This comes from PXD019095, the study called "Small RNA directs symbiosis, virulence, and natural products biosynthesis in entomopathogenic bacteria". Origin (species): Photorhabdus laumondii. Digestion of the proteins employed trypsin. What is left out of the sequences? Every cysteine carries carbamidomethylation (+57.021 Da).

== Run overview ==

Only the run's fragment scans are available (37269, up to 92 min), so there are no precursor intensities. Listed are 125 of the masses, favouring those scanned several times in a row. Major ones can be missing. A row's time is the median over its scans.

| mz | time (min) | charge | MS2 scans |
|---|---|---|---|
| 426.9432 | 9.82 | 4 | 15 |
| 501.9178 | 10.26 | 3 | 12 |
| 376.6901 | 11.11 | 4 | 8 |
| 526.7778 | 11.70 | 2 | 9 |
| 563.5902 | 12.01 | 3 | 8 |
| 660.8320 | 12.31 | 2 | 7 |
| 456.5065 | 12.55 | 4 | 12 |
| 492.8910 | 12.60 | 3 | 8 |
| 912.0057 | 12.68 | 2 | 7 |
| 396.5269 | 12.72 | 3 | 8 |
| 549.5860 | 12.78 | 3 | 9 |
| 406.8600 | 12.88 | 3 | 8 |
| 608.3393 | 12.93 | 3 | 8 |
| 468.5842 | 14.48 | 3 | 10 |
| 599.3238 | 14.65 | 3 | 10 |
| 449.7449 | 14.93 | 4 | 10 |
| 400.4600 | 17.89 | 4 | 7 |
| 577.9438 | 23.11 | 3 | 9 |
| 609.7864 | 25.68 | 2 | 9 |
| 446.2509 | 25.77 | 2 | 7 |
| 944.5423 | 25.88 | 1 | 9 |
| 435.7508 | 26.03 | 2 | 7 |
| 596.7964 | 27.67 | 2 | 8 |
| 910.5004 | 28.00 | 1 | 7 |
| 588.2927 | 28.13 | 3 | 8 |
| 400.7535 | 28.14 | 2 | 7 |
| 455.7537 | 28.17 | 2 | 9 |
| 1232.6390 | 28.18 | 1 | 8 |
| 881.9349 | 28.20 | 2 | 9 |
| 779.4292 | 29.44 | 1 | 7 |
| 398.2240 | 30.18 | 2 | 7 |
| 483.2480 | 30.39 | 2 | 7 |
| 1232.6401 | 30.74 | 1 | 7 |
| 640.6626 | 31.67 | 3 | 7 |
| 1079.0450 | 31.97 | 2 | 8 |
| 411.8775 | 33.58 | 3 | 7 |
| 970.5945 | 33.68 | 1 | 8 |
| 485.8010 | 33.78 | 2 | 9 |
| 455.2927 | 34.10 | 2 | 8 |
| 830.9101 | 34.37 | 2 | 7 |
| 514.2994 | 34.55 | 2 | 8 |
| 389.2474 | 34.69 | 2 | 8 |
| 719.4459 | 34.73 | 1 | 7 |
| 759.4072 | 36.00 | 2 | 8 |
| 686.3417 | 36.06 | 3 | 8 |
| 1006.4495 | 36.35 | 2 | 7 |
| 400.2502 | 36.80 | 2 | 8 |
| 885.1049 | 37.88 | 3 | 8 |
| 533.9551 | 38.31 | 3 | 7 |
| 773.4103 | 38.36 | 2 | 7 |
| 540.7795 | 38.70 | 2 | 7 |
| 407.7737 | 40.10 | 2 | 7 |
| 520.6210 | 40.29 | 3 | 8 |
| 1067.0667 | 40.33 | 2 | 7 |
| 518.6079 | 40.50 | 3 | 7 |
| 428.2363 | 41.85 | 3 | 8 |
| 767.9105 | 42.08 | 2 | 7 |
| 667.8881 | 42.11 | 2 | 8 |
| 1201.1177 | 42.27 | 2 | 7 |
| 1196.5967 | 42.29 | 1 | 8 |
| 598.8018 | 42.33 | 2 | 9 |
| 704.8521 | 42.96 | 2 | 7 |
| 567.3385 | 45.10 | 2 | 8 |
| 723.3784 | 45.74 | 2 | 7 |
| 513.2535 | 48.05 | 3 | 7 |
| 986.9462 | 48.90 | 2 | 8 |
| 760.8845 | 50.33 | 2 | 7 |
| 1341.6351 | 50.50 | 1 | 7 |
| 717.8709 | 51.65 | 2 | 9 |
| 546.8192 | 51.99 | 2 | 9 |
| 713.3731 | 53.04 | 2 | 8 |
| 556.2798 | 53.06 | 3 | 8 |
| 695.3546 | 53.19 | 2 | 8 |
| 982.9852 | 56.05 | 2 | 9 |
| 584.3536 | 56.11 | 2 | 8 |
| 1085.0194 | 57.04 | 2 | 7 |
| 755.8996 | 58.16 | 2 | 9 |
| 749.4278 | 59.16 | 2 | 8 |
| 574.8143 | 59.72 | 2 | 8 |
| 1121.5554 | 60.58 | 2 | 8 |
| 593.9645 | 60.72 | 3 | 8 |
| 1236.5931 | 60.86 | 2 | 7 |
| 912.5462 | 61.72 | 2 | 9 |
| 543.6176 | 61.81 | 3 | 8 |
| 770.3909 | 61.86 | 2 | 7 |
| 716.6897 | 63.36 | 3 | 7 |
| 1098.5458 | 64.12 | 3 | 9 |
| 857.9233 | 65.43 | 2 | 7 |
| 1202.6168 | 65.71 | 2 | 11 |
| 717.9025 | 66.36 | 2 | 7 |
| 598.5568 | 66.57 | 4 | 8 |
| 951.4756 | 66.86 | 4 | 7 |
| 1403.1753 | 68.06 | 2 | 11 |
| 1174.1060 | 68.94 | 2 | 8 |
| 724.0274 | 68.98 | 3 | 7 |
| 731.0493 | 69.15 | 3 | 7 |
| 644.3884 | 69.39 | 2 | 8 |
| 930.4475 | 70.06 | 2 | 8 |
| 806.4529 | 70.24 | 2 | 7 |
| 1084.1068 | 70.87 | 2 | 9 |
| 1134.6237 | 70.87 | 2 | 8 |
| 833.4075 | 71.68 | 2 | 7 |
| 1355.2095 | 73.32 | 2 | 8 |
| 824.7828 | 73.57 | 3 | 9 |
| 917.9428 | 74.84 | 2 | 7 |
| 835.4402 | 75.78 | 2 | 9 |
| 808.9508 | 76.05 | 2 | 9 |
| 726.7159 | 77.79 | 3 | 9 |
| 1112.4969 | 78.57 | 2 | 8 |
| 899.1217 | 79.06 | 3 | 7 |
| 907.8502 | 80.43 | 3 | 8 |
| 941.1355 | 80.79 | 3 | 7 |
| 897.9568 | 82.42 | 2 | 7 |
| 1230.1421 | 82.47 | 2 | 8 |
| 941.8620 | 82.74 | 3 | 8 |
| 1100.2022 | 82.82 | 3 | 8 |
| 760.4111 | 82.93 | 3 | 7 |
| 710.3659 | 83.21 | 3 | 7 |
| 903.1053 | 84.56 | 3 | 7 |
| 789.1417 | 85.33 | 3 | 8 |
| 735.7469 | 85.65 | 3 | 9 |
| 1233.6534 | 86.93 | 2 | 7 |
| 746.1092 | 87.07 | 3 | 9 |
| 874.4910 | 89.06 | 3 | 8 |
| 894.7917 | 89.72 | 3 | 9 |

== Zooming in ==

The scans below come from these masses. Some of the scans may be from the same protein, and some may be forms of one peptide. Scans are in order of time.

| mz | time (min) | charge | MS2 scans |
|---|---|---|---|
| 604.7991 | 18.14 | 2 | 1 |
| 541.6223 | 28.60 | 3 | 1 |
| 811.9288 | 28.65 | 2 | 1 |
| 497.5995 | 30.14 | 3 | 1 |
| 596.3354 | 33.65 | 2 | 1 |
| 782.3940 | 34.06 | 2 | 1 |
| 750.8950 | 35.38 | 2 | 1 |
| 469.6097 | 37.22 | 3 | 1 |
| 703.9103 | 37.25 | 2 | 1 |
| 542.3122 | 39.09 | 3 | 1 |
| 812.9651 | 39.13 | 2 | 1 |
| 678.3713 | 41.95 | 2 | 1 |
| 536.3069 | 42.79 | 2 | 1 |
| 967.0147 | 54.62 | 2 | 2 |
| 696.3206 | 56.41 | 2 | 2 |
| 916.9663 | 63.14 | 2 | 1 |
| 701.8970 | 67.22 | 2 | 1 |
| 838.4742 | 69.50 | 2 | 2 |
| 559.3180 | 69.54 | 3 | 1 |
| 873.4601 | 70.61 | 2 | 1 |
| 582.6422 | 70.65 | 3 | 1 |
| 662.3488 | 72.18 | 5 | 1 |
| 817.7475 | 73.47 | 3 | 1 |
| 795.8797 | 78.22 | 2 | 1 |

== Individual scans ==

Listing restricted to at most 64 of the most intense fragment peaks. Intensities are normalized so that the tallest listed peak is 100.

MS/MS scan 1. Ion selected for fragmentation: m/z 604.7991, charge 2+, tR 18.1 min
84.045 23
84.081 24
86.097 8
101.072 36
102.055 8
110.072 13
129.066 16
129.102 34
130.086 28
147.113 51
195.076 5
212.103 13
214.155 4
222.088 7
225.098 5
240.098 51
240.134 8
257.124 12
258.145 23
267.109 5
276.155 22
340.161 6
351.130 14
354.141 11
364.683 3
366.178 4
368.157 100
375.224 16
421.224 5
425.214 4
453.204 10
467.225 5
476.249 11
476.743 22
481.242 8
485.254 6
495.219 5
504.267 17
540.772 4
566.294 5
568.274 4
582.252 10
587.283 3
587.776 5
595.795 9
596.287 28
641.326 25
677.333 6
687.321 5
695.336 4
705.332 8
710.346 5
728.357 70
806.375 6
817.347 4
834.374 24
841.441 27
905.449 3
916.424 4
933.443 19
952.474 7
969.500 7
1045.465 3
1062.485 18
Marked peaks: 147.113 is y1+, 276.155 is y2+, 375.224 is y3+, 504.267 is y4+, 641.326 is y5+, 728.357 is y6+, 364.683 is y6++, 841.441 is y7+, 421.224 is y7++, 969.500 is y8+, 485.254 is y8++, 240.098 is b2+, 368.157 is b3+, 481.242 is b4+, 568.274 is b5+, 705.332 is b6+, 834.374 is b7+, 933.443 is b8+, 467.225 is b8++, 1062.485 is b9+, 129.102 is y1-H2O+, 130.086 is y1-NH3+, 258.145 is y2-H2O+, 710.346 is y6-H2O+, 952.474 is y8-NH3+, 476.249 is y8-H2O++, 476.743 is y8-NH3++, 540.772 is y9-NH3++, 222.088 is b2-H2O+, 351.130 is b3-NH3+, 687.321 is b6-H2O+, 817.347 is b7-NH3+, 916.424 is b8-NH3+, 1045.465 is b9-NH3+, 84.045 is a1+, 212.103 is a2+, 340.161 is a3+, 677.333 is a6+, 806.375 is a7+, 905.449 is a8+, 595.795 is parent-H2O++, 596.287 is parent-NH3++, 225.098 is SH internal, 257.124 is QQ internal, 267.109 is HE internal, 354.141 is SHE internal, 366.178 is HEV internal, 453.204 is SHEV internal, 495.219 is HEVE internal, 84.081 is imm(K-NH3), 86.097 is imm(L/I), 101.072 is imm(Q), 102.055 is imm(E), 110.072 is imm(H)
Best hit: [Gln->pyro-Glu]-QQQLSHEVEK (firm)
From: Protein translocase subunit SecA (secA, Q7N156)

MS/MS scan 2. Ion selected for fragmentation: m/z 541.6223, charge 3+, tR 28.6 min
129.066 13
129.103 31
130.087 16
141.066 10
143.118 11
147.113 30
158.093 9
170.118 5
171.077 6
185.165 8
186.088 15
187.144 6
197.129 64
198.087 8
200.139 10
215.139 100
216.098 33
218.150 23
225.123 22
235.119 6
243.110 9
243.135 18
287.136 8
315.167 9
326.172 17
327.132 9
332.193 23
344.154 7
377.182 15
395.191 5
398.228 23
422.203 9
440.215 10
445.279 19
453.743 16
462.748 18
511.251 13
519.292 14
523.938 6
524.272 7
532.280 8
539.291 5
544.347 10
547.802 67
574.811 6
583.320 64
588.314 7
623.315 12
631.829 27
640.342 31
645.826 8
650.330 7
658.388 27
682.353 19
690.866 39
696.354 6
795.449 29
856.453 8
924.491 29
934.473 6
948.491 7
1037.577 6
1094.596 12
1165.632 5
Marked peaks: 147.113 is y1+, 218.150 is y2+, 332.193 is y3+, 445.279 is y4+, 544.347 is y5+, 658.388 is y6+, 795.449 is y7+, 398.228 is y7++, 924.491 is y8+, 462.748 is y8++, 1037.577 is y9+, 519.292 is y9++, 1094.596 is y10+, 547.802 is y10++, 1165.632 is y11+, 583.320 is y11++, 640.342 is y12++, 690.866 is y13++, 243.135 is b2+, 129.103 is y1-H2O+, 130.087 is y1-NH3+, 200.139 is y2-H2O+, 315.167 is y3-NH3+, 453.743 is y8-H2O++, 539.291 is y10-NH3++, 574.811 is y11-NH3++, 631.829 is y12-NH3++, 225.123 is b2-H2O+, 326.172 is b3-H2O+, 440.215 is b4-H2O+, 511.251 is b5-H2O+, 215.139 is a2+, 129.066 is AG internal, 158.093 is NA-CO internal, 186.088 is NA internal, 198.087 is TN-H2O internal, 216.098 is TN internal, 243.110 is NAG internal, 287.136 is TNA internal, 344.154 is TNAG internal
Best hit: ELTNAGIEHNVLNAK (firm)
From: Protein translocase subunit SecA (secA, Q7N156)

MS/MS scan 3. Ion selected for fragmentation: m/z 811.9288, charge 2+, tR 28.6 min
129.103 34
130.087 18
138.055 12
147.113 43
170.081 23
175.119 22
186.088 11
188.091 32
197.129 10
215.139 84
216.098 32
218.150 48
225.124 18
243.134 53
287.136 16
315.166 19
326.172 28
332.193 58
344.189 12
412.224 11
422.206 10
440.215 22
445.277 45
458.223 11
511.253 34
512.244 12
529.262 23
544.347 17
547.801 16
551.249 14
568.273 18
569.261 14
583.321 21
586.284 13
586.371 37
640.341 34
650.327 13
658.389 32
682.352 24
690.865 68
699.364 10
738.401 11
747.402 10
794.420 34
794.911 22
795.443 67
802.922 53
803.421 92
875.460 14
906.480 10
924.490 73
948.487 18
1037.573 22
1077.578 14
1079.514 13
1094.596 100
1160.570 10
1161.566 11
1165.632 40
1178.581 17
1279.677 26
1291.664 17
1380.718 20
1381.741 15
Same neutral mass as scan 2, in a different charge state and at about the same time. Recurring here: that scan's y8+, y9+, y10+, y10++, y11+, y11++, y12++ and y13++.
Marked peaks: 147.113 is y1+, 218.150 is y2+, 332.193 is y3+, 445.277 is y4+, 544.347 is y5+, 658.389 is y6+, 795.443 is y7+, 924.490 is y8+, 1037.573 is y9+, 1094.596 is y10+, 547.801 is y10++, 1165.632 is y11+, 583.321 is y11++, 1279.677 is y12+, 640.341 is y12++, 1380.718 is y13+, 690.865 is y13++, 747.402 is y14++, 243.134 is b2+, 458.223 is b4+, 529.262 is b5+, 586.284 is b6+, 699.364 is b7+, 1079.514 is b10+, 1178.581 is b11+, 1291.664 is b12+, 129.103 is y1-H2O+, 130.087 is y1-NH3+, 315.166 is y3-NH3+, 906.480 is y8-H2O+, 1077.578 is y10-NH3+, 738.401 is y14-H2O++, 225.124 is b2-H2O+, 326.172 is b3-H2O+, 440.215 is b4-H2O+, 511.253 is b5-H2O+, 568.273 is b6-H2O+, 569.261 is b6-NH3+, 1160.570 is b11-H2O+, 215.139 is a2+, 802.922 is parent-H2O++, 803.421 is parent-NH3++, 186.088 is NA internal, 216.098 is TN internal, 287.136 is TNA internal, 1161.566 is b11-H2O+ M+1, 1381.741 is y13+ M+1
Best hit: ELTNAGIEHNVLNAK (firm)
From: Protein translocase subunit SecA (secA, Q7N156)

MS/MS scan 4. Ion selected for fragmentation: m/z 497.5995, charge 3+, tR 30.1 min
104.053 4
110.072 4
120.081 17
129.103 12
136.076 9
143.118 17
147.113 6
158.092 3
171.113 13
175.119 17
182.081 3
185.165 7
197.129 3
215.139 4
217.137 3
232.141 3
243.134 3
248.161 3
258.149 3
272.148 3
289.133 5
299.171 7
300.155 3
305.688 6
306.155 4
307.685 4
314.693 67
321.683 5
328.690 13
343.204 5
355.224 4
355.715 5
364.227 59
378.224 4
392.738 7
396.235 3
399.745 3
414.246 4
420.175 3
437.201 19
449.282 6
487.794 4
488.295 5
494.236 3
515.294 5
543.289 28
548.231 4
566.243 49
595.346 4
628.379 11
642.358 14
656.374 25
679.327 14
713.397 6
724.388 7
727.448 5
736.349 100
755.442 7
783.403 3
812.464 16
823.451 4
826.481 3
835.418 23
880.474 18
Marked peaks: 175.119 is y1+, 437.201 is y3+, 566.243 is y4+, 679.327 is y5+, 736.349 is y6+, 835.418 is y7+, 414.246 is b3+, 543.289 is b4+, 272.148 is b4++, 656.374 is b5+, 328.690 is b5++, 755.442 is b6+, 378.224 is b6++, 812.464 is b7+, 158.092 is y1-NH3+, 289.133 is y2-NH3+, 420.175 is y3-NH3+, 548.231 is y4-H2O+, 396.235 is b3-H2O+, 515.294 is a4+, 628.379 is a5+, 727.448 is a6+, 143.118 is GI-CO internal, 171.113 is GI internal, 215.139 is EI-CO internal, 243.134 is EI internal, 258.149 is KE internal, 300.155 is GIE internal, 104.053 is imm(M)
Best hit: RKEEIVGIEMMR (firm)
From: Protein translocase subunit SecA (secA, Q7N156)

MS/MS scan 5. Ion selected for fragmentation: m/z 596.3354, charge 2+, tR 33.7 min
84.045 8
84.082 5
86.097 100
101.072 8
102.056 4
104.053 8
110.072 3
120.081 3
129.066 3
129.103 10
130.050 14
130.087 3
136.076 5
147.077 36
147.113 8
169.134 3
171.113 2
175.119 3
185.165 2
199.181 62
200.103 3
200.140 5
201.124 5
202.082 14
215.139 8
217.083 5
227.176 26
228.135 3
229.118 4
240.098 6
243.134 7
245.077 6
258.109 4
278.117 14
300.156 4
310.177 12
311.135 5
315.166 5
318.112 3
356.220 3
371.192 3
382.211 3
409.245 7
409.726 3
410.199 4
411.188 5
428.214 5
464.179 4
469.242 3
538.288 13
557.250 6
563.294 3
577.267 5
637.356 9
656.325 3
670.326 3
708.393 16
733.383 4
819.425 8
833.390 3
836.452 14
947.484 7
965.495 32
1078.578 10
Marked peaks: 147.113 is y1+, 310.177 is y2+, 409.245 is y3+, 538.288 is y4+, 637.356 is y5+, 708.393 is y6+, 836.452 is y7+, 965.495 is y8+, 1078.578 is y9+, 227.176 is b2+, 356.220 is b3+, 129.103 is y1-H2O+, 130.087 is y1-NH3+, 819.425 is y7-NH3+, 409.726 is y7-H2O++, 947.484 is y8-H2O+, 199.181 is a2+, 171.113 is AV internal, 200.103 is QA internal, 201.124 is VE-CO internal, 215.139 is LE-CO internal, 229.118 is VE internal, 240.098 is EQ-H2O internal, 243.134 is LE internal, 258.109 is EQ internal, 300.156 is AVE internal, 371.192 is LEQ internal, 428.214 is EQAV internal, 84.045 is imm(E-H2O), 84.082 is imm(K-NH3), 86.097 is imm(L/I), 101.072 is imm(Q), 102.056 is imm(E), 136.076 is imm(Y)
Best hit: ILEQAVEVYK (firm)
From: Protein translocase subunit SecA (secA, Q7N156)

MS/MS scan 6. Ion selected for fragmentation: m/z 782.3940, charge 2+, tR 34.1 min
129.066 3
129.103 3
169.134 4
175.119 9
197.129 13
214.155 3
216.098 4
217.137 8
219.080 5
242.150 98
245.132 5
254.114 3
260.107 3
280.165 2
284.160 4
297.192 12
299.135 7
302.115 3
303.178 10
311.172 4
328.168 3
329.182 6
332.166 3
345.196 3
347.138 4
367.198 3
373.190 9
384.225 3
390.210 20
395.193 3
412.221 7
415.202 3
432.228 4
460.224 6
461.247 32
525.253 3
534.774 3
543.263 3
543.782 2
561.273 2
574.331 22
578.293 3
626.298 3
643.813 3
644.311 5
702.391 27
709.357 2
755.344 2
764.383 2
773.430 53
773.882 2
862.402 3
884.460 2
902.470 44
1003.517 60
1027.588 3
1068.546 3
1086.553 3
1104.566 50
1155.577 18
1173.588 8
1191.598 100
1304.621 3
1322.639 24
Marked peaks: 175.119 is y1+, 303.178 is y3+, 390.210 is y4+, 461.247 is y5+, 574.331 is y6+, 702.391 is y7+, 773.430 is y8+, 902.470 is y9+, 1003.517 is y10+, 1104.566 is y11+, 1191.598 is y12+, 1322.639 is y13+, 129.066 is b2+, 242.150 is b3+, 373.190 is b4+, 460.224 is b5+, 561.273 is b6+, 862.402 is b9+, 884.460 is y9-H2O+, 543.782 is y11-H2O++, 1173.588 is y12-H2O+, 1304.621 is y13-H2O+, 709.357 is y14-H2O++, 543.263 is b6-H2O+, 644.311 is b7-H2O+, 214.155 is a3+, 345.196 is a4+, 432.228 is a5+, 773.882 is parent-NH3++, 216.098 is ASG internal, 217.137 is LM-CO internal, 219.080 is MS internal, 245.132 is LM internal, 329.182 is IASG internal, 332.166 is LMS internal, 384.225 is AQIA internal
Best hit: GALMSTTEAQIASGAR (firm)
From: Protein translocase subunit SecA (secA, Q7N156)

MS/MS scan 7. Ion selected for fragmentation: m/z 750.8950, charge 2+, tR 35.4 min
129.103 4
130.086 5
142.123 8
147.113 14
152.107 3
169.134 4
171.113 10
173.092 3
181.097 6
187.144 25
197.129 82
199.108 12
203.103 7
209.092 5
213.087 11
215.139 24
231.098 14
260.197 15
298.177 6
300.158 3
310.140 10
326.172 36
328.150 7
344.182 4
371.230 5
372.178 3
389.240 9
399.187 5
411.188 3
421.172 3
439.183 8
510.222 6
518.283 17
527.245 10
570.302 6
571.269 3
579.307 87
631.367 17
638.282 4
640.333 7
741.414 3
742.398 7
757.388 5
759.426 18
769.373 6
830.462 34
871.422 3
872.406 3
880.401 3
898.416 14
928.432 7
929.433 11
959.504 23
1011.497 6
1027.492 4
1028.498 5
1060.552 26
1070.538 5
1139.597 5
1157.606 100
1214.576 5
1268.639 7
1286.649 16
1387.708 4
Marked peaks: 147.113 is y1+, 260.197 is y2+, 389.240 is y3+, 518.283 is y4+, 631.367 is y5+, 759.426 is y6+, 830.462 is y7+, 959.504 is y8+, 1060.552 is y9+, 1157.606 is y10+, 579.307 is y10++, 1286.649 is y11+, 1387.708 is y12+, 215.139 is b2+, 344.182 is b3+, 129.103 is y1-H2O+, 130.086 is y1-NH3+, 371.230 is y3-H2O+, 741.414 is y6-H2O+, 1139.597 is y10-H2O+, 570.302 is y10-H2O++, 1268.639 is y11-H2O+, 197.129 is b2-H2O+, 326.172 is b3-H2O+, 187.144 is a2+, 171.113 is PT-CO internal, 181.097 is PT-H2O internal, 199.108 is PT internal, 203.103 is TE-CO internal, 213.087 is TE-H2O internal, 231.098 is TE internal, 310.140 is TEP-H2O internal, 328.150 is TEP internal, 372.178 is IEE internal, 399.187 is PTEA internal, 527.245 is PTEAQ internal, 640.333 is PTEAQI internal
Best hit: LTEPTEAQIEEIK (firm)
From: Protein translocase subunit SecA (secA, Q7N156)

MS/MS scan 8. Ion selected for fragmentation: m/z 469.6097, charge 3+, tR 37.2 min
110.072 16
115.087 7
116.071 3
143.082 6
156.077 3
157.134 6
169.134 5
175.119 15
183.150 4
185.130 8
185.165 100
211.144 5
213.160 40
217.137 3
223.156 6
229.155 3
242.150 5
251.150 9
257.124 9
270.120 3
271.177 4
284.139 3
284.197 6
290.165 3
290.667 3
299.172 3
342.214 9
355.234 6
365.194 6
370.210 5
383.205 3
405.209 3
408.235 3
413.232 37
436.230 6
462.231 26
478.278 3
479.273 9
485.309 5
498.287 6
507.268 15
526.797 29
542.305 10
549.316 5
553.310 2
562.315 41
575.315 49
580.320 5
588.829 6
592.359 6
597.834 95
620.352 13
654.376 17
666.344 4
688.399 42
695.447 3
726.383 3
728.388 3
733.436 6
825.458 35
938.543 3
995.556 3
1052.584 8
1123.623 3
Marked peaks: 175.119 is y1+, 405.209 is y3+, 462.231 is y4+, 575.315 is y5+, 688.399 is y6+, 825.458 is y7+, 413.232 is y7++, 938.543 is y8+, 995.556 is y9+, 498.287 is y9++, 1052.584 is y10+, 526.797 is y10++, 1123.623 is y11+, 562.315 is y11++, 597.834 is y12++, 654.376 is y13++, 213.160 is b2+, 284.197 is b3+, 355.234 is b4+, 553.310 is y11-H2O++, 588.829 is y12-H2O++, 185.165 is a2+, 115.087 is AA-CO internal, 143.082 is AA internal, 157.134 is LA-CO internal, 185.130 is LA internal, 223.156 is LH-CO internal, 251.150 is LH internal, 257.124 is AAGG internal, 299.172 is AGGL internal, 365.194 is GGLH internal, 110.072 is imm(H)
Best hit: VLAAGGLHIIGTER (firm)
From: Protein translocase subunit SecA (secA, Q7N156)

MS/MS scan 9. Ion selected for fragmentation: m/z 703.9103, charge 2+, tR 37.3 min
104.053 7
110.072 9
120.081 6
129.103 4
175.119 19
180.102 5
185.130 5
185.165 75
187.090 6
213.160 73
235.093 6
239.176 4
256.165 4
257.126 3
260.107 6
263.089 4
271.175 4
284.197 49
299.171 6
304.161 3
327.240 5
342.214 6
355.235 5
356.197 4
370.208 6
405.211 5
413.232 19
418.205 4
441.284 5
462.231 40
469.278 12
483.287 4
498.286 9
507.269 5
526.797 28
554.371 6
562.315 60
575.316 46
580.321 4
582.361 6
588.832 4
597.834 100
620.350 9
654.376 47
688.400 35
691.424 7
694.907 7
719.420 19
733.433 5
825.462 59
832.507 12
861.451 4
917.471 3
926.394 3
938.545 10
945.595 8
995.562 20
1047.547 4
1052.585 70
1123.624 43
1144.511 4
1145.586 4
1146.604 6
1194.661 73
Same neutral mass as scan 8, in a different charge state and at about the same time. Shared peaks include scan 8's y9+, y9++, y10+, y10++, y11+, y11++, y12++ and y13++.
Marked peaks: 175.119 is y1+, 304.161 is y2+, 405.211 is y3+, 462.231 is y4+, 575.316 is y5+, 688.400 is y6+, 825.462 is y7+, 413.232 is y7++, 938.545 is y8+, 995.562 is y9+, 498.286 is y9++, 1052.585 is y10+, 526.797 is y10++, 1123.624 is y11+, 562.315 is y11++, 1194.661 is y12+, 597.834 is y12++, 654.376 is y13++, 213.160 is b2+, 284.197 is b3+, 355.235 is b4+, 469.278 is b6+, 582.361 is b7+, 719.420 is b8+, 832.507 is b9+, 945.595 is b10+, 588.832 is y12-H2O++, 185.165 is a2+, 327.240 is a4+, 441.284 is a6+, 554.371 is a7+, 691.424 is a8+, 694.907 is parent-H2O++, 185.130 is LA internal, 256.165 is LAA internal, 257.126 is AAGG internal, 299.171 is AGGL internal, 110.072 is imm(H)
Best hit: VLAAGGLHIIGTER (firm)
From: Protein translocase subunit SecA (secA, Q7N156)

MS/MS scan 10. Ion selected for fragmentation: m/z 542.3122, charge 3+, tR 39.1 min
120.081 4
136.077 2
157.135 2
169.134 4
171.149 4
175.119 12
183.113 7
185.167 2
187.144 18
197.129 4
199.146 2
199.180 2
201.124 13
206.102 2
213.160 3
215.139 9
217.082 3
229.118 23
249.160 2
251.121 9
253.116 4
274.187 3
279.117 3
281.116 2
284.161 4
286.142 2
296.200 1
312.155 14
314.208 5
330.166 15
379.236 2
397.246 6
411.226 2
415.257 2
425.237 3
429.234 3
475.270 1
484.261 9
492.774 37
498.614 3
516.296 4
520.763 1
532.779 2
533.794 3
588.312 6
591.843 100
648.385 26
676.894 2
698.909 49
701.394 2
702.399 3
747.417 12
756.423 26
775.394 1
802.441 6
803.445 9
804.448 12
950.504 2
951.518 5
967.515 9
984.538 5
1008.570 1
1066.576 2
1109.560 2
Marked peaks: 175.119 is y1+, 516.296 is y4+, 984.538 is y8+, 492.774 is y8++, 591.843 is y10++, 648.385 is y11++, 698.909 is y12++, 756.423 is y13++, 229.118 is b2+, 330.166 is b3+, 967.515 is y8-NH3+, 484.261 is y8-NH3++, 1066.576 is y9-NH3+, 533.794 is y9-NH3++, 747.417 is y13-H2O++, 312.155 is b3-H2O+, 425.237 is b4-H2O+, 201.124 is a2+, 169.134 is VP-CO internal, 171.149 is VV-CO internal, 185.167 is IV-CO internal, 187.144 is TI-CO internal, 197.129 is VP internal, 199.146 is VV internal, 213.160 is IV internal, 215.139 is TI internal, 217.082 is DT internal, 296.200 is VVP internal, 314.208 is TIV internal, 397.246 is VVPT internal, 429.234 is DTIV internal
Best hit: LDTIVVPTNRPMIR (firm)
From: Protein translocase subunit SecA (secA, Q7N156)

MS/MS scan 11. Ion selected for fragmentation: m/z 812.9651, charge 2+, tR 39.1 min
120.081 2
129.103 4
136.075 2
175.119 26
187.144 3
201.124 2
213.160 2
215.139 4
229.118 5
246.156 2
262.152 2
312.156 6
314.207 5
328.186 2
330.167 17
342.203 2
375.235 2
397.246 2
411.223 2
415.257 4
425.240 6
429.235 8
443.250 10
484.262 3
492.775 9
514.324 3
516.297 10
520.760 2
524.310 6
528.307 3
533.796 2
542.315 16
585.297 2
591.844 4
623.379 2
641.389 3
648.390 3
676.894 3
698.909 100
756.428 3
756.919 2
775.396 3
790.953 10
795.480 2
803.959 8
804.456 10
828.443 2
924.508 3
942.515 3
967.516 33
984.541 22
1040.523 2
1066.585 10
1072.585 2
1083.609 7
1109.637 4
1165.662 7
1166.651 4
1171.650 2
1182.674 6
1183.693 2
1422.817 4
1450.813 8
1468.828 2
The same neutral mass as scan 10, at another charge and at about the same time. The peaks in common include that scan's y1+, y4+, y8+, y8++, y10++, y11++, y12++ and y13++.
Marked peaks: 175.119 is y1+, 516.297 is y4+, 984.541 is y8+, 492.775 is y8++, 1083.609 is y9+, 1182.674 is y10+, 591.844 is y10++, 648.390 is y11++, 698.909 is y12++, 756.428 is y13++, 229.118 is b2+, 330.167 is b3+, 443.250 is b4+, 542.315 is b5+, 641.389 is b6+, 1109.637 is b10+, 1450.813 is b13+, 967.516 is y8-NH3+, 484.262 is y8-NH3++, 1066.585 is y9-NH3+, 533.796 is y9-NH3++, 1165.662 is y10-NH3+, 312.156 is b3-H2O+, 425.240 is b4-H2O+, 524.310 is b5-H2O+, 623.379 is b6-H2O+, 201.124 is a2+, 415.257 is a4+, 514.324 is a5+, 1422.817 is a13+, 803.959 is parent-H2O++, 804.456 is parent-NH3++, 187.144 is TI-CO internal, 213.160 is IV internal, 215.139 is TI internal, 314.207 is TIV internal, 397.246 is VVPT internal, 429.235 is DTIV internal, 756.919 is y13++ M+1, 1166.651 is y10-NH3+ M+1, 1183.693 is y10+ M+1
Best hit: LDTIVVPTNRPMIR (firm)
From: Protein translocase subunit SecA (secA, Q7N156)

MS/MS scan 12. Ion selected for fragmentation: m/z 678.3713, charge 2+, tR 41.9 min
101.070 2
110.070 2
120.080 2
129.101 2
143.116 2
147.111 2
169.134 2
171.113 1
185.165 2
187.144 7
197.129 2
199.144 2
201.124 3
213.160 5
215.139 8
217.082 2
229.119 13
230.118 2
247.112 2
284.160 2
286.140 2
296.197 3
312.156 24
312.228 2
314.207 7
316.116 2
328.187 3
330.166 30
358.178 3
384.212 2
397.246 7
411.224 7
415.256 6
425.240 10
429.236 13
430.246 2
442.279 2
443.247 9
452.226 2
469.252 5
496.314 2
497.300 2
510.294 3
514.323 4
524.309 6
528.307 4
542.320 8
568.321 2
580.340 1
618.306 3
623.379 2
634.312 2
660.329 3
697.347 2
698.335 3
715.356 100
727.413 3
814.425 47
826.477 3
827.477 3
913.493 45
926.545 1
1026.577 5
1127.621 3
Relative to scan 10, the neutral mass is about 269.19 Da lighter. Recurring here: that scan's b2+ and b3+. Moved by the same mass, divided by the ion's charge: that scan's y4+ to 247.112 (y2+ here), y8+ to 715.356 (y6+ here), y8++ to 358.178 (y6++ here).
Marked peaks: 247.112 is y2+, 618.306 is y5+, 715.356 is y6+, 358.178 is y6++, 814.425 is y7+, 913.493 is y8+, 1026.577 is y9+, 1127.621 is y10+, 229.119 is b2+, 330.166 is b3+, 443.247 is b4+, 542.320 is b5+, 697.347 is y6-H2O+, 698.335 is y6-NH3+, 312.156 is b3-H2O+, 425.240 is b4-H2O+, 524.309 is b5-H2O+, 623.379 is b6-H2O+, 201.124 is a2+, 415.256 is a4+, 514.323 is a5+, 169.134 is VP-CO internal, 185.165 is IV-CO internal, 187.144 is TI-CO internal, 197.129 is VP internal, 199.144 is VV internal, 213.160 is IV internal, 215.139 is TI internal, 217.082 is DT internal, 296.197 is VVP internal, 312.228 is IVV internal, 314.207 is TIV internal, 397.246 is VVPT internal, 429.236 is DTIV internal, 469.252 is PTNR internal, 230.118 is b2+ M+1, 430.246 is DTIV internal M+1
Best hit: LDTIVVPTNRPM (firm)
From: Protein translocase subunit SecA (secA, Q7N156)

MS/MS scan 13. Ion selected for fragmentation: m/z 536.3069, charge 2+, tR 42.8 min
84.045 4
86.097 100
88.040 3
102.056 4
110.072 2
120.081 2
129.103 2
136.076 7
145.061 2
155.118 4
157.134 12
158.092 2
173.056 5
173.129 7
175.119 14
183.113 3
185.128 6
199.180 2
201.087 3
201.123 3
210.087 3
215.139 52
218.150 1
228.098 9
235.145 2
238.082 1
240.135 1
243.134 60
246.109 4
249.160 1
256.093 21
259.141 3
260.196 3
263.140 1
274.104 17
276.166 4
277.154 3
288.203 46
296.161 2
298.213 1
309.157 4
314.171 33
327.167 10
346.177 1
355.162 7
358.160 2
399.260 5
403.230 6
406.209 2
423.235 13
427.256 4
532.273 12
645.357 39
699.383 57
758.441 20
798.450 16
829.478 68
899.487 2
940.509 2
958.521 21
Marked peaks: 175.119 is y1+, 288.203 is y2+, 403.230 is y3+, 532.273 is y4+, 645.357 is y5+, 758.441 is y6+, 829.478 is y7+, 958.521 is y8+, 243.134 is b2+, 314.171 is b3+, 427.256 is b4+, 158.092 is y1-NH3+, 940.509 is y8-H2O+, 296.161 is b3-H2O+, 215.139 is a2+, 399.260 is a4+, 157.134 is AI-CO internal, 185.128 is AI internal, 201.087 is EA internal, 298.213 is AII internal, 358.160 is IED internal, 84.045 is imm(E-H2O), 86.097 is imm(L/I), 88.040 is imm(D), 102.056 is imm(E)
Best hit: IEAIIEDIR (firm)
From: Protein translocase subunit SecA (secA, Q7N156)
Another precursor seems to contribute: DGTVYLFTR, 2+, precursor 536.28. Ions: 173.056 is b2+, 274.104 is b3+, 276.166 is y2+, 423.235 is y3+, 699.383 is y5+, 798.450 is y6+, 899.487 is y7+

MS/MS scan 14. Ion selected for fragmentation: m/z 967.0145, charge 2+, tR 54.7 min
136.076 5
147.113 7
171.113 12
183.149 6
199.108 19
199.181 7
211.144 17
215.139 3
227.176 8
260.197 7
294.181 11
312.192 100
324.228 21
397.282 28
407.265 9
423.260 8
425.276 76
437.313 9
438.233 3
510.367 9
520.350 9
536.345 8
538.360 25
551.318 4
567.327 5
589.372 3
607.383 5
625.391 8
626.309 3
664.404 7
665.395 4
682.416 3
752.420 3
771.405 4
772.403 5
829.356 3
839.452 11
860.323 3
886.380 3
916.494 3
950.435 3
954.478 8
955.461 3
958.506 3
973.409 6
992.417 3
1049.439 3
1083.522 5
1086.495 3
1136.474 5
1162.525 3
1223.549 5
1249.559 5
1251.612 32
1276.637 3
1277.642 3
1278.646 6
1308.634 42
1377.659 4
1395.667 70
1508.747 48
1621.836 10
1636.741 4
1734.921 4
Marked peaks: 147.113 is y1+, 260.197 is y2+, 423.260 is y3+, 536.345 is y4+, 752.420 is y6+, 839.452 is y7+, 954.478 is y8+, 1083.522 is y9+, 1251.612 is y11+, 626.309 is y11++, 1308.634 is y12+, 1395.667 is y13+, 1508.747 is y14+, 1621.836 is y15+, 1734.921 is y16+, 916.494 is y17++, 199.108 is b2+, 312.192 is b3+, 425.276 is b4+, 538.360 is b5+, 625.391 is b6+, 682.416 is b7+, 1377.659 is y13-H2O+, 294.181 is b3-H2O+, 407.265 is b4-H2O+, 520.350 is b5-H2O+, 607.383 is b6-H2O+, 664.404 is b7-H2O+, 171.113 is a2+, 397.282 is a4+, 510.367 is a5+, 958.506 is parent-NH3++, 183.149 is PL-CO internal, 199.181 is LI-CO internal, 211.144 is PL internal, 227.176 is LI internal, 324.228 is PLI internal, 437.313 is PLII internal, 136.076 is imm(Y)
Best hit: TPLIISGPAEDSSELYIK (firm)
From: Protein translocase subunit SecA (secA, Q7N156)

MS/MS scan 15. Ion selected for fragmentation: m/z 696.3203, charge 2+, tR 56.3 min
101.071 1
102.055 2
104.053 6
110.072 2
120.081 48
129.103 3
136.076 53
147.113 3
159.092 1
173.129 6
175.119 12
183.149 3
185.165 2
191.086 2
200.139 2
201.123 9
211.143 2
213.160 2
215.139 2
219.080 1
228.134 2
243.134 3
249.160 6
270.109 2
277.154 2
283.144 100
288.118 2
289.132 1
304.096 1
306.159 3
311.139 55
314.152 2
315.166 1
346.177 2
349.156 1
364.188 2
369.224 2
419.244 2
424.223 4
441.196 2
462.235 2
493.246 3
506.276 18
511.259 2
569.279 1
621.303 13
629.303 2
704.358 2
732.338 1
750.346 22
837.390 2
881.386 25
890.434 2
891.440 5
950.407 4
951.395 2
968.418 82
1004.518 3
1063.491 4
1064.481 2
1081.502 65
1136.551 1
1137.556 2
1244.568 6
Marked peaks: 175.119 is y1+, 306.159 is y2+, 419.244 is y3+, 506.276 is y4+, 621.303 is y5+, 750.346 is y6+, 881.386 is y7+, 441.196 is y7++, 968.418 is y8+, 1081.502 is y9+, 1244.568 is y10+, 311.139 is b2+, 424.223 is b3+, 511.259 is b4+, 289.132 is y2-NH3+, 732.338 is y6-H2O+, 950.407 is y8-H2O+, 951.395 is y8-NH3+, 1063.491 is y9-H2O+, 1064.481 is y9-NH3+, 493.246 is b4-H2O+, 283.144 is a2+, 173.129 is LS-CO internal, 191.086 is SM-CO internal, 201.123 is LS internal, 219.080 is SM internal, 249.160 is YL-CO internal, 277.154 is YL internal, 346.177 is YLS-H2O internal, 364.188 is YLS internal, 102.055 is imm(E), 104.053 is imm(M), 120.081 is imm(F), 136.076 is imm(Y)
Best hit: FYLSMEDSLMR (firm)
From: Protein translocase subunit SecA (secA, Q7N156)

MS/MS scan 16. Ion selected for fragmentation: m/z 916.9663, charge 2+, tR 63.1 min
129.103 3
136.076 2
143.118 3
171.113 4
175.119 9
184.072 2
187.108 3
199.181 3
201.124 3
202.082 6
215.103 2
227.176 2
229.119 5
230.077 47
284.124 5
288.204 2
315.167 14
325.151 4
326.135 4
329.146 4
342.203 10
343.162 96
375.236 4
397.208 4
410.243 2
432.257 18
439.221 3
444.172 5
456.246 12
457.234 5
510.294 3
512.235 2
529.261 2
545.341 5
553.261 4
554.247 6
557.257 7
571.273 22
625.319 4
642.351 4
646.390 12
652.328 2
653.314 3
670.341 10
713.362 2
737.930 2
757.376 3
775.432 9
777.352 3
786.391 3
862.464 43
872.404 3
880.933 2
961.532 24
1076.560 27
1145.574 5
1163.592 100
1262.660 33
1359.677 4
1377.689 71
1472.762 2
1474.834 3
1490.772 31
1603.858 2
Marked peaks: 175.119 is y1+, 288.204 is y2+, 375.236 is y3+, 432.257 is y4+, 545.341 is y5+, 646.390 is y6+, 775.432 is y7+, 862.464 is y8+, 961.532 is y9+, 1076.560 is y10+, 1163.592 is y11+, 1262.660 is y12+, 1377.689 is y13+, 1490.772 is y14+, 1603.858 is y15+, 230.077 is b2+, 343.162 is b3+, 456.246 is b4+, 571.273 is b5+, 670.341 is b6+, 757.376 is b7+, 872.404 is b8+, 1145.574 is y11-H2O+, 1359.677 is y13-H2O+, 1472.762 is y14-H2O+, 325.151 is b3-H2O+, 326.135 is b3-NH3+, 439.221 is b4-NH3+, 553.261 is b5-H2O+, 554.247 is b5-NH3+, 652.328 is b6-H2O+, 653.314 is b6-NH3+, 202.082 is a2+, 315.167 is a3+, 642.351 is a6+, 143.118 is IG-CO internal, 171.113 is IG internal, 187.108 is VS internal, 199.181 is LL-CO internal, 201.124 is SI internal, 215.103 is DV internal, 227.176 is LL internal, 229.119 is DL internal, 342.203 is DLL internal, 457.234 is DLLD internal
Best hit: NDLLDVSDVSETIGSIR (firm)
From: Protein translocase subunit SecA (secA, Q7N156)

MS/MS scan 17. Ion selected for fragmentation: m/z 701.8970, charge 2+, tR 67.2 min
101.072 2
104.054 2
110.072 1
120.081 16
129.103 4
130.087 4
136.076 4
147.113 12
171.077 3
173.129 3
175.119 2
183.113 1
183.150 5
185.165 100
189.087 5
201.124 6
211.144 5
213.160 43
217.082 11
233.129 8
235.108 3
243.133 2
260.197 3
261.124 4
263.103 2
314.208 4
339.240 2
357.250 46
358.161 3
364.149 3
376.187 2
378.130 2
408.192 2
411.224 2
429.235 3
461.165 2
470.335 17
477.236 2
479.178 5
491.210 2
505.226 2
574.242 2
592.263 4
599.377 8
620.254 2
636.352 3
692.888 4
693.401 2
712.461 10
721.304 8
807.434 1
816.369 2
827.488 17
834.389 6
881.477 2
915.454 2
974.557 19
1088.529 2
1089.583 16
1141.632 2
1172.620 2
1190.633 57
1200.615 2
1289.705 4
Marked peaks: 147.113 is y1+, 260.197 is y2+, 357.250 is y3+, 470.335 is y4+, 599.377 is y5+, 712.461 is y6+, 827.488 is y7+, 974.557 is y8+, 1089.583 is y9+, 1190.633 is y10+, 1289.705 is y11+, 213.160 is b2+, 314.208 is b3+, 429.235 is b4+, 129.103 is y1-H2O+, 130.087 is y1-NH3+, 339.240 is y3-H2O+, 1172.620 is y10-H2O+, 636.352 is y11-H2O++, 411.224 is b4-H2O+, 915.454 is b8-H2O+, 185.165 is a2+, 692.888 is parent-H2O++, 173.129 is VT-CO internal, 183.113 is VT-H2O internal, 183.150 is LP-CO internal, 189.087 is TD-CO internal, 201.124 is VT internal, 211.144 is LP internal, 217.082 is TD internal, 235.108 is DF-CO internal, 243.133 is LE internal, 263.103 is DF internal, 358.161 is DLE internal, 364.149 is TDF internal, 376.187 is FDL internal, 378.130 is DFD internal, 479.178 is TDFD internal, 491.210 is DFDL internal, 505.226 is FDLE internal, 120.081 is imm(F), 693.401 is parent-H2O++ M+1
Best hit: LVTDFDLELPIK (firm)
From: Protein translocase subunit SecA (secA, Q7N156)

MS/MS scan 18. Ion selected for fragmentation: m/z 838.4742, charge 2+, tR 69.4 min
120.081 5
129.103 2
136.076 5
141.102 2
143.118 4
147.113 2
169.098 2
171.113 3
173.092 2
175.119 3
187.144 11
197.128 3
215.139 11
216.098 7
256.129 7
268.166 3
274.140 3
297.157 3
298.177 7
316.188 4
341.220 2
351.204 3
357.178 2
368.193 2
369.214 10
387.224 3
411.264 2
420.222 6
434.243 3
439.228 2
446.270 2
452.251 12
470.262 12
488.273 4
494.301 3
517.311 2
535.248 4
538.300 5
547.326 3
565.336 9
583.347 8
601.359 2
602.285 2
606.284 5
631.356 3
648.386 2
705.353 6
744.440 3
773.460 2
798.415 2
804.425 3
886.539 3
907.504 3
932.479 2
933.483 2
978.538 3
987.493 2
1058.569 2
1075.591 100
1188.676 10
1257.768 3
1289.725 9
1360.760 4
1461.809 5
Marked peaks: 175.119 is y1+, 446.270 is y4+, 517.311 is y5+, 631.356 is y6+, 744.440 is y7+, 907.504 is y8+, 978.538 is y9+, 1075.591 is y10+, 538.300 is y10++, 1188.676 is y11+, 1289.725 is y12+, 1360.760 is y13+, 1461.809 is y14+, 215.139 is b2+, 316.188 is b3+, 387.224 is b4+, 488.273 is b5+, 601.359 is b6+, 1058.569 is y10-NH3+, 197.128 is b2-H2O+, 298.177 is b3-H2O+, 369.214 is b4-H2O+, 470.262 is b5-H2O+, 583.347 is b6-H2O+, 187.144 is a2+, 141.102 is PA-CO internal, 169.098 is PA internal, 173.092 is TA internal, 256.129 is TAT-H2O internal, 274.140 is TAT internal, 136.076 is imm(Y)
Best hit: TLTATLPAYLNALTGR (firm)
From: Protein translocase subunit SecA (secA, Q7N156)

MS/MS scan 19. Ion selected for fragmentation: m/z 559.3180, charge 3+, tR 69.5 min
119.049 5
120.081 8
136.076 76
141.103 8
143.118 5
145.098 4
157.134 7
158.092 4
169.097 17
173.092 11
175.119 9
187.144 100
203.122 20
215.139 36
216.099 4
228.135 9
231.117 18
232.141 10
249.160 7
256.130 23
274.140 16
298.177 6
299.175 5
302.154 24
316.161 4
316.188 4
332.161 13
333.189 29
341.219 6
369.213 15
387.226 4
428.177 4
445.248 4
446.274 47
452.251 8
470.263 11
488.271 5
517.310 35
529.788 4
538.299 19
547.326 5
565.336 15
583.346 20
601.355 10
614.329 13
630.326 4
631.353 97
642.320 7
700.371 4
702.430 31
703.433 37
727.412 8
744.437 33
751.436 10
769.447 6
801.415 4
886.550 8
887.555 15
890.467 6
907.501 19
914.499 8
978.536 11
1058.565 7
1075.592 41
The same neutral mass as scan 18, in a different charge state and at about the same time. Recurring here: that scan's y4+, y5+, y6+, y7+, y8+, y9+, y10+ and y10++.
Marked peaks: 175.119 is y1+, 232.141 is y2+, 333.189 is y3+, 446.274 is y4+, 517.310 is y5+, 631.353 is y6+, 744.437 is y7+, 907.501 is y8+, 978.536 is y9+, 1075.592 is y10+, 538.299 is y10++, 215.139 is b2+, 316.188 is b3+, 387.226 is b4+, 488.271 is b5+, 601.355 is b6+, 769.447 is b8+, 158.092 is y1-NH3+, 316.161 is y3-NH3+, 614.329 is y6-NH3+, 727.412 is y7-NH3+, 890.467 is y8-NH3+, 445.248 is y8-H2O++, 1058.565 is y10-NH3+, 529.788 is y10-NH3++, 298.177 is b3-H2O+, 369.213 is b4-H2O+, 470.263 is b5-H2O+, 583.346 is b6-H2O+, 751.436 is b8-H2O+, 914.499 is b9-H2O+, 187.144 is a2+, 141.103 is PA-CO internal, 145.098 is TA-CO internal, 169.097 is PA internal, 173.092 is TA internal, 228.135 is LN internal, 256.130 is TAT-H2O internal, 274.140 is TAT internal, 299.175 is LNA internal, 332.161 is PAY internal, 630.326 is PAYLNA internal, 136.076 is imm(Y)
Best hit: TLTATLPAYLNALTGR (firm)
From: Protein translocase subunit SecA (secA, Q7N156)

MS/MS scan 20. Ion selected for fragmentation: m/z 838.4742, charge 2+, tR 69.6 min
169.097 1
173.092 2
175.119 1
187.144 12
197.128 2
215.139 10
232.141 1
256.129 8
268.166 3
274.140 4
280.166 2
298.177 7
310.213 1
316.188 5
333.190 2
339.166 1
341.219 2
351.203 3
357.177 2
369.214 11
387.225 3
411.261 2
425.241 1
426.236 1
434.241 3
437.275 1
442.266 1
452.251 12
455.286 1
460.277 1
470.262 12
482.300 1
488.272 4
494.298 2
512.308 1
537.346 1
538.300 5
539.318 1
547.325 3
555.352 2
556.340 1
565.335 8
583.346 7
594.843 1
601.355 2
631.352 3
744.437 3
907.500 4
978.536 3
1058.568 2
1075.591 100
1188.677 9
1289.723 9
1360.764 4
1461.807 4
Same precursor as scan 18 and at about the same time. Shared peaks include that scan's y8+, y9+, y10+, y10++, y11+, y12+, y13+ and y14+.
Marked peaks: 175.119 is y1+, 232.141 is y2+, 333.190 is y3+, 631.352 is y6+, 744.437 is y7+, 907.500 is y8+, 978.536 is y9+, 1075.591 is y10+, 538.300 is y10++, 1188.677 is y11+, 594.843 is y11++, 1289.723 is y12+, 1360.764 is y13+, 1461.807 is y14+, 215.139 is b2+, 316.188 is b3+, 387.225 is b4+, 488.272 is b5+, 601.355 is b6+, 1058.568 is y10-NH3+, 197.128 is b2-H2O+, 298.177 is b3-H2O+, 369.214 is b4-H2O+, 470.262 is b5-H2O+, 583.346 is b6-H2O+, 187.144 is a2+, 460.277 is a5+, 169.097 is PA internal, 173.092 is TA internal, 256.129 is TAT-H2O internal, 274.140 is TAT internal
Best hit: TLTATLPAYLNALTGR (firm)
From: Protein translocase subunit SecA (secA, Q7N156)

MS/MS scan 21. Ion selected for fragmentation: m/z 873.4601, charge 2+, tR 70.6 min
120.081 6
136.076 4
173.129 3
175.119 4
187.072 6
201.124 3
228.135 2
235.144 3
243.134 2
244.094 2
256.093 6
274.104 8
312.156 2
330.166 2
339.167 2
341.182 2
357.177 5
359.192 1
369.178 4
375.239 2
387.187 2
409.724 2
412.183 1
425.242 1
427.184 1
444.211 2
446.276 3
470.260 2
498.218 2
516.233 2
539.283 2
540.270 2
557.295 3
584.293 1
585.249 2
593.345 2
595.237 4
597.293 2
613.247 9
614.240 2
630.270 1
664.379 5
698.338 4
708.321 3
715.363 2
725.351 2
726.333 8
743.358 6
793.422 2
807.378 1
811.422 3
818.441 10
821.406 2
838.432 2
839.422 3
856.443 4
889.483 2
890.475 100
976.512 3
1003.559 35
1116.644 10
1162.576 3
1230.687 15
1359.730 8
Marked peaks: 175.119 is y1+, 375.239 is y3+, 446.276 is y4+, 593.345 is y5+, 664.379 is y6+, 793.422 is y7+, 890.475 is y8+, 1003.559 is y9+, 1116.644 is y10+, 1230.687 is y11+, 1359.730 is y12+, 187.072 is b2+, 274.104 is b3+, 387.187 is b4+, 516.233 is b5+, 630.270 is b6+, 743.358 is b7+, 856.443 is b8+, 256.093 is b3-H2O+, 369.178 is b4-H2O+, 498.218 is b5-H2O+, 613.247 is b6-NH3+, 725.351 is b7-H2O+, 726.333 is b7-NH3+, 838.432 is b8-H2O+, 839.422 is b8-NH3+, 359.192 is a4+, 715.363 is a7+, 173.129 is SL-CO internal, 201.124 is SL internal, 228.135 is NL internal, 243.134 is LE internal, 244.094 is EN internal, 312.156 is ESL-H2O internal, 330.166 is ESL internal, 339.167 is LEN-H2O internal, 357.177 is LEN internal, 444.211 is SLEN internal, 470.260 is LENL internal, 120.081 is imm(F), 614.240 is b6-NH3+ M+1
Best hit: GESLENLLPEAFATVR (firm)
From: Protein translocase subunit SecA (secA, Q7N156)

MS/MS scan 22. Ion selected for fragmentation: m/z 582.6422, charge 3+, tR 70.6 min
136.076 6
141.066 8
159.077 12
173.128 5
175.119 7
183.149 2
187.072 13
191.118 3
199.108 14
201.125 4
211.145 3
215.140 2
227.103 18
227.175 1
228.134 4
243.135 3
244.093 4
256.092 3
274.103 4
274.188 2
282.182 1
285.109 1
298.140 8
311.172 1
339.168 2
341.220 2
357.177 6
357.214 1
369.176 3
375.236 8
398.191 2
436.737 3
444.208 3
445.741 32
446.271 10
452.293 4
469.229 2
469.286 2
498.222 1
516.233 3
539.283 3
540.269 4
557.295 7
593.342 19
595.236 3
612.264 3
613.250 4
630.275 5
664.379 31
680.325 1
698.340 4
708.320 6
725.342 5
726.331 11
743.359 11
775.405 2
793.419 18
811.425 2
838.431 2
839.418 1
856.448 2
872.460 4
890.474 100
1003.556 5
Same neutral mass as scan 21, at another charge and at about the same time. The peaks in common include that scan's y1+, y3+, y4+, y5+, y6+, y7+, y8+ and y9+.
Marked peaks: 175.119 is y1+, 274.188 is y2+, 375.236 is y3+, 446.271 is y4+, 593.342 is y5+, 664.379 is y6+, 793.419 is y7+, 890.474 is y8+, 445.741 is y8++, 1003.556 is y9+, 187.072 is b2+, 274.103 is b3+, 516.233 is b5+, 630.275 is b6+, 743.359 is b7+, 856.448 is b8+, 775.405 is y7-H2O+, 872.460 is y8-H2O+, 436.737 is y8-H2O++, 256.092 is b3-H2O+, 369.176 is b4-H2O+, 498.222 is b5-H2O+, 612.264 is b6-H2O+, 613.250 is b6-NH3+, 725.342 is b7-H2O+, 726.331 is b7-NH3+, 838.431 is b8-H2O+, 839.418 is b8-NH3+, 159.077 is a2+, 173.128 is SL-CO internal, 183.149 is LP-CO internal, 199.108 is PE-CO internal, 201.125 is SL internal, 211.145 is LP internal, 215.140 is LE-CO internal, 227.103 is PE internal, 227.175 is LL internal, 228.134 is NL internal, 243.135 is LE internal, 244.093 is EN internal, 298.140 is PEA internal, 339.168 is LEN-H2O internal, 341.220 is NLL internal, 357.177 is LEN internal, 444.208 is SLEN internal
Best hit: GESLENLLPEAFATVR (firm)
From: Protein translocase subunit SecA (secA, Q7N156)

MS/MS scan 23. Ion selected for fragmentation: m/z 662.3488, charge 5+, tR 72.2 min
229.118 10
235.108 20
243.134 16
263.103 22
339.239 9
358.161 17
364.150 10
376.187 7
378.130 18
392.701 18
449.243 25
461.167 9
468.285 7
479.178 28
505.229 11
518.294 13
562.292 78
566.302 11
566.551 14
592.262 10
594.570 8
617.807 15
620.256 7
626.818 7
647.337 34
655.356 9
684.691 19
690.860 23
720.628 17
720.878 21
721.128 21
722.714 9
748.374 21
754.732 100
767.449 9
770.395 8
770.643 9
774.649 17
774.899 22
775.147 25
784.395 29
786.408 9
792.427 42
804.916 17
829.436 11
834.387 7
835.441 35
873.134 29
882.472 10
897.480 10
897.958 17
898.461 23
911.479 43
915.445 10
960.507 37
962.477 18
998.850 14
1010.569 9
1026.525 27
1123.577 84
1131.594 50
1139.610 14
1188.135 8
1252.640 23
Marked peaks: 518.294 is y4+, 647.337 is y5+, 784.395 is y6+, 392.701 is y6++, 897.480 is y7+, 449.243 is y7++, 1026.525 is y8+, 1123.577 is y9+, 562.292 is y9++, 626.818 is y10++, 690.860 is y11++, 748.374 is y12++, 804.916 is y13++, 897.958 is y14++, 962.477 is y15++, 684.691 is y16+++, 1131.594 is y18++, 754.732 is y18+++, 1188.135 is y19++, 792.427 is y19+++, 835.441 is y20+++, 873.134 is y21+++, 911.479 is y22+++, 960.507 is y23+++, 998.850 is y24+++, 617.807 is y10-H2O++, 786.408 is b7-H2O+, 915.445 is b8-H2O+, 229.118 is DL internal, 235.108 is DF-CO internal, 243.134 is LE internal, 263.103 is DF internal, 339.239 is PIK internal, 358.161 is DLE internal, 364.150 is TDF internal, 376.187 is FDL internal, 378.130 is DFD internal, 468.285 is PIKE internal, 479.178 is TDFD internal, 505.229 is FDLE internal, 767.449 is PIKEWL internal, 898.461 is y14++ M+1
Best hit: LVTDFDLELPIKEWLDKEPELHEETLR (firm)
From: Protein translocase subunit SecA (secA, Q7N156)

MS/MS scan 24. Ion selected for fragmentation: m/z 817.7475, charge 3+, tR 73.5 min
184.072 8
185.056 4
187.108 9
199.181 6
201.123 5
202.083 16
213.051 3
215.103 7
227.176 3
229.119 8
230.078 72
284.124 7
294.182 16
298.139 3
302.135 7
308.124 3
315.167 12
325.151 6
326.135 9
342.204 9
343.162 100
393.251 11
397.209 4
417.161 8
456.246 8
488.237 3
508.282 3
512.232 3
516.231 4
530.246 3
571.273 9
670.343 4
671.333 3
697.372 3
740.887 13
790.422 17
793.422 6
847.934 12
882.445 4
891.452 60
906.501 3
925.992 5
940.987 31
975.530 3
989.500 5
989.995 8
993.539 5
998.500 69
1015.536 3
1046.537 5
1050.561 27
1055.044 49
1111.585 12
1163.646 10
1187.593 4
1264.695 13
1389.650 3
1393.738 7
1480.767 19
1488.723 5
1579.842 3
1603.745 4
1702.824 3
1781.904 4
Compared with scan 16, the neutral mass is about 618.30 Da heavier. The peaks in common include that scan's b2+, b3+, b4+, b5+ and b6+. Moved by the same mass: scan 16's y1+ to 793.422 (y6+ here), y2+ to 906.501 (y7+ here), y3+ to 993.539 (y8+ here), y4+ to 1050.561 (y9+ here), y5+ to 1163.646 (y10+ here).
Marked peaks: 294.182 is y2+, 393.251 is y3+, 508.282 is y4+, 793.422 is y6+, 906.501 is y7+, 993.539 is y8+, 1050.561 is y9+, 1163.646 is y10+, 1264.695 is y11+, 1393.738 is y12+, 697.372 is y12++, 1480.767 is y13+, 740.887 is y13++, 1579.842 is y14+, 790.422 is y14++, 847.934 is y15++, 1781.904 is y16+, 891.452 is y16++, 940.987 is y17++, 998.500 is y18++, 1055.044 is y19++, 1111.585 is y20++, 230.078 is b2+, 343.162 is b3+, 456.246 is b4+, 571.273 is b5+, 670.343 is b6+, 975.530 is y8-H2O+, 882.445 is y16-H2O++, 989.500 is y18-H2O++, 989.995 is y18-NH3++, 1046.537 is y19-NH3++, 213.051 is b2-NH3+, 325.151 is b3-H2O+, 326.135 is b3-NH3+, 202.083 is a2+, 315.167 is a3+, 187.108 is VS internal, 199.181 is LL-CO internal, 201.123 is SI internal, 215.103 is DV internal, 227.176 is LL internal, 229.119 is DL internal, 284.124 is DVS-H2O internal, 302.135 is DVS internal, 342.204 is DLL internal, 417.161 is DVSD internal
Best hit: NDLLDVSDVSETIGSIREDVFK (firm)
From: Protein translocase subunit SecA (secA, Q7N156)

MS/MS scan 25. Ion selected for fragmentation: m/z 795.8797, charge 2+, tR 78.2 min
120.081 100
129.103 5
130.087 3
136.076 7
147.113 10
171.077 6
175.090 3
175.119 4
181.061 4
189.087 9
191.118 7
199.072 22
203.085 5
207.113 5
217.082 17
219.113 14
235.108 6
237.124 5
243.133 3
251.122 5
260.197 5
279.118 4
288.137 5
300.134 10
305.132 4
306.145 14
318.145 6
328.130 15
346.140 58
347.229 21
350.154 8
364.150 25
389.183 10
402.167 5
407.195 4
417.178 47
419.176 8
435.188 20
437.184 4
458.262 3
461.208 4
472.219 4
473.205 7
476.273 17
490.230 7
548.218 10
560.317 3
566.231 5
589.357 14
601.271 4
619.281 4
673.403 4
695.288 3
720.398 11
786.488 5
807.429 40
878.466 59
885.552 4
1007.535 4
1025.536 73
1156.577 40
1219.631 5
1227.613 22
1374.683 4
Marked peaks: 147.113 is y1+, 260.197 is y2+, 347.229 is y3+, 476.273 is y4+, 589.357 is y5+, 720.398 is y6+, 807.429 is y7+, 878.466 is y8+, 1025.536 is y9+, 1156.577 is y10+, 1227.613 is y11+, 1374.683 is y12+, 217.082 is b2+, 364.150 is b3+, 435.188 is b4+, 566.231 is b5+, 129.103 is y1-H2O+, 130.087 is y1-NH3+, 458.262 is y4-H2O+, 199.072 is b2-H2O+, 346.140 is b3-H2O+, 417.178 is b4-H2O+, 548.218 is b5-H2O+, 695.288 is b6-H2O+, 189.087 is a2+, 407.195 is a4+, 175.090 is AM-CO internal, 191.118 is FA-CO internal, 203.085 is AM internal, 207.113 is SF-CO internal, 219.113 is FA internal, 235.108 is SF internal, 243.133 is LE internal, 251.122 is MF-CO internal, 279.118 is MF internal, 288.137 is SFA-H2O internal, 306.145 is SFA internal, 350.154 is FAM internal, 437.184 is SFAM internal, 461.208 is SMLE internal, 120.081 is imm(F)
Best hit: ESFAMFASMLESLK (firm)
From: Protein translocase subunit SecA (secA, Q7N156)

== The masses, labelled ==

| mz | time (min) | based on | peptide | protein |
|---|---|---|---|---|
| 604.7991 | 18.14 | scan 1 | [Gln->pyro-Glu]-QQQLSHEVEK | secA |
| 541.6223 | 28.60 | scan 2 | ELTNAGIEHNVLNAK | secA |
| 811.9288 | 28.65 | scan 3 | ELTNAGIEHNVLNAK | secA |
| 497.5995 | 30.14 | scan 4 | RKEEIVGIEMMR | secA |
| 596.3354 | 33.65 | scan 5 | ILEQAVEVYK | secA |
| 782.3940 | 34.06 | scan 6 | GALMSTTEAQIASGAR | secA |
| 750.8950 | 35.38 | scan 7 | LTEPTEAQIEEIK | secA |
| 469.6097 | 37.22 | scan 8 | VLAAGGLHIIGTER | secA |
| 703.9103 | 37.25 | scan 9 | VLAAGGLHIIGTER | secA |
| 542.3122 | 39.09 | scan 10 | LDTIVVPTNRPMIR | secA |
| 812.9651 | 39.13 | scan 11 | LDTIVVPTNRPMIR | secA |
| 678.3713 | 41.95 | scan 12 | LDTIVVPTNRPM | secA |
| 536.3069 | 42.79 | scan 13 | IEAIIEDIR | secA |
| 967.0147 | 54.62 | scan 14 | TPLIISGPAEDSSELYIK | secA |
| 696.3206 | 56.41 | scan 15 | FYLSMEDSLMR | secA |
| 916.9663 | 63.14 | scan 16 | NDLLDVSDVSETIGSIR | secA |
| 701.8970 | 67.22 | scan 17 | LVTDFDLELPIK | secA |
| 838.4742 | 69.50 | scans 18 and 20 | TLTATLPAYLNALTGR | secA |
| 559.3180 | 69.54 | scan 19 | TLTATLPAYLNALTGR | secA |
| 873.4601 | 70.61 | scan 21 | GESLENLLPEAFATVR | secA |
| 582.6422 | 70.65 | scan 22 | GESLENLLPEAFATVR | secA |
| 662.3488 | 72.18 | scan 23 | LVTDFDLELPIKEWLDKEPELHEETLR | secA |
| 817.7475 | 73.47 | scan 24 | NDLLDVSDVSETIGSIREDVFK | secA |
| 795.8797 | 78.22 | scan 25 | ESFAMFASMLESLK | secA |

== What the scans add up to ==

- Scans 1, 2, 3, 4, 5, 6, 7, 8, 9, 10, 11, 12, 13, 14, 15, 16, 17, 18, 19, 20, 21, 22, 23, 24 and 25: 19 peptides of Protein translocase subunit SecA (secA, Q7N156). These scans cover residues 57-72, 109-124, 221-238, 407-420, 435-443, 468-482, 526-538, 548-561, 586-596, 664-685, 710-736, 739-760, 806-819 and 854-879 of its 903 residues.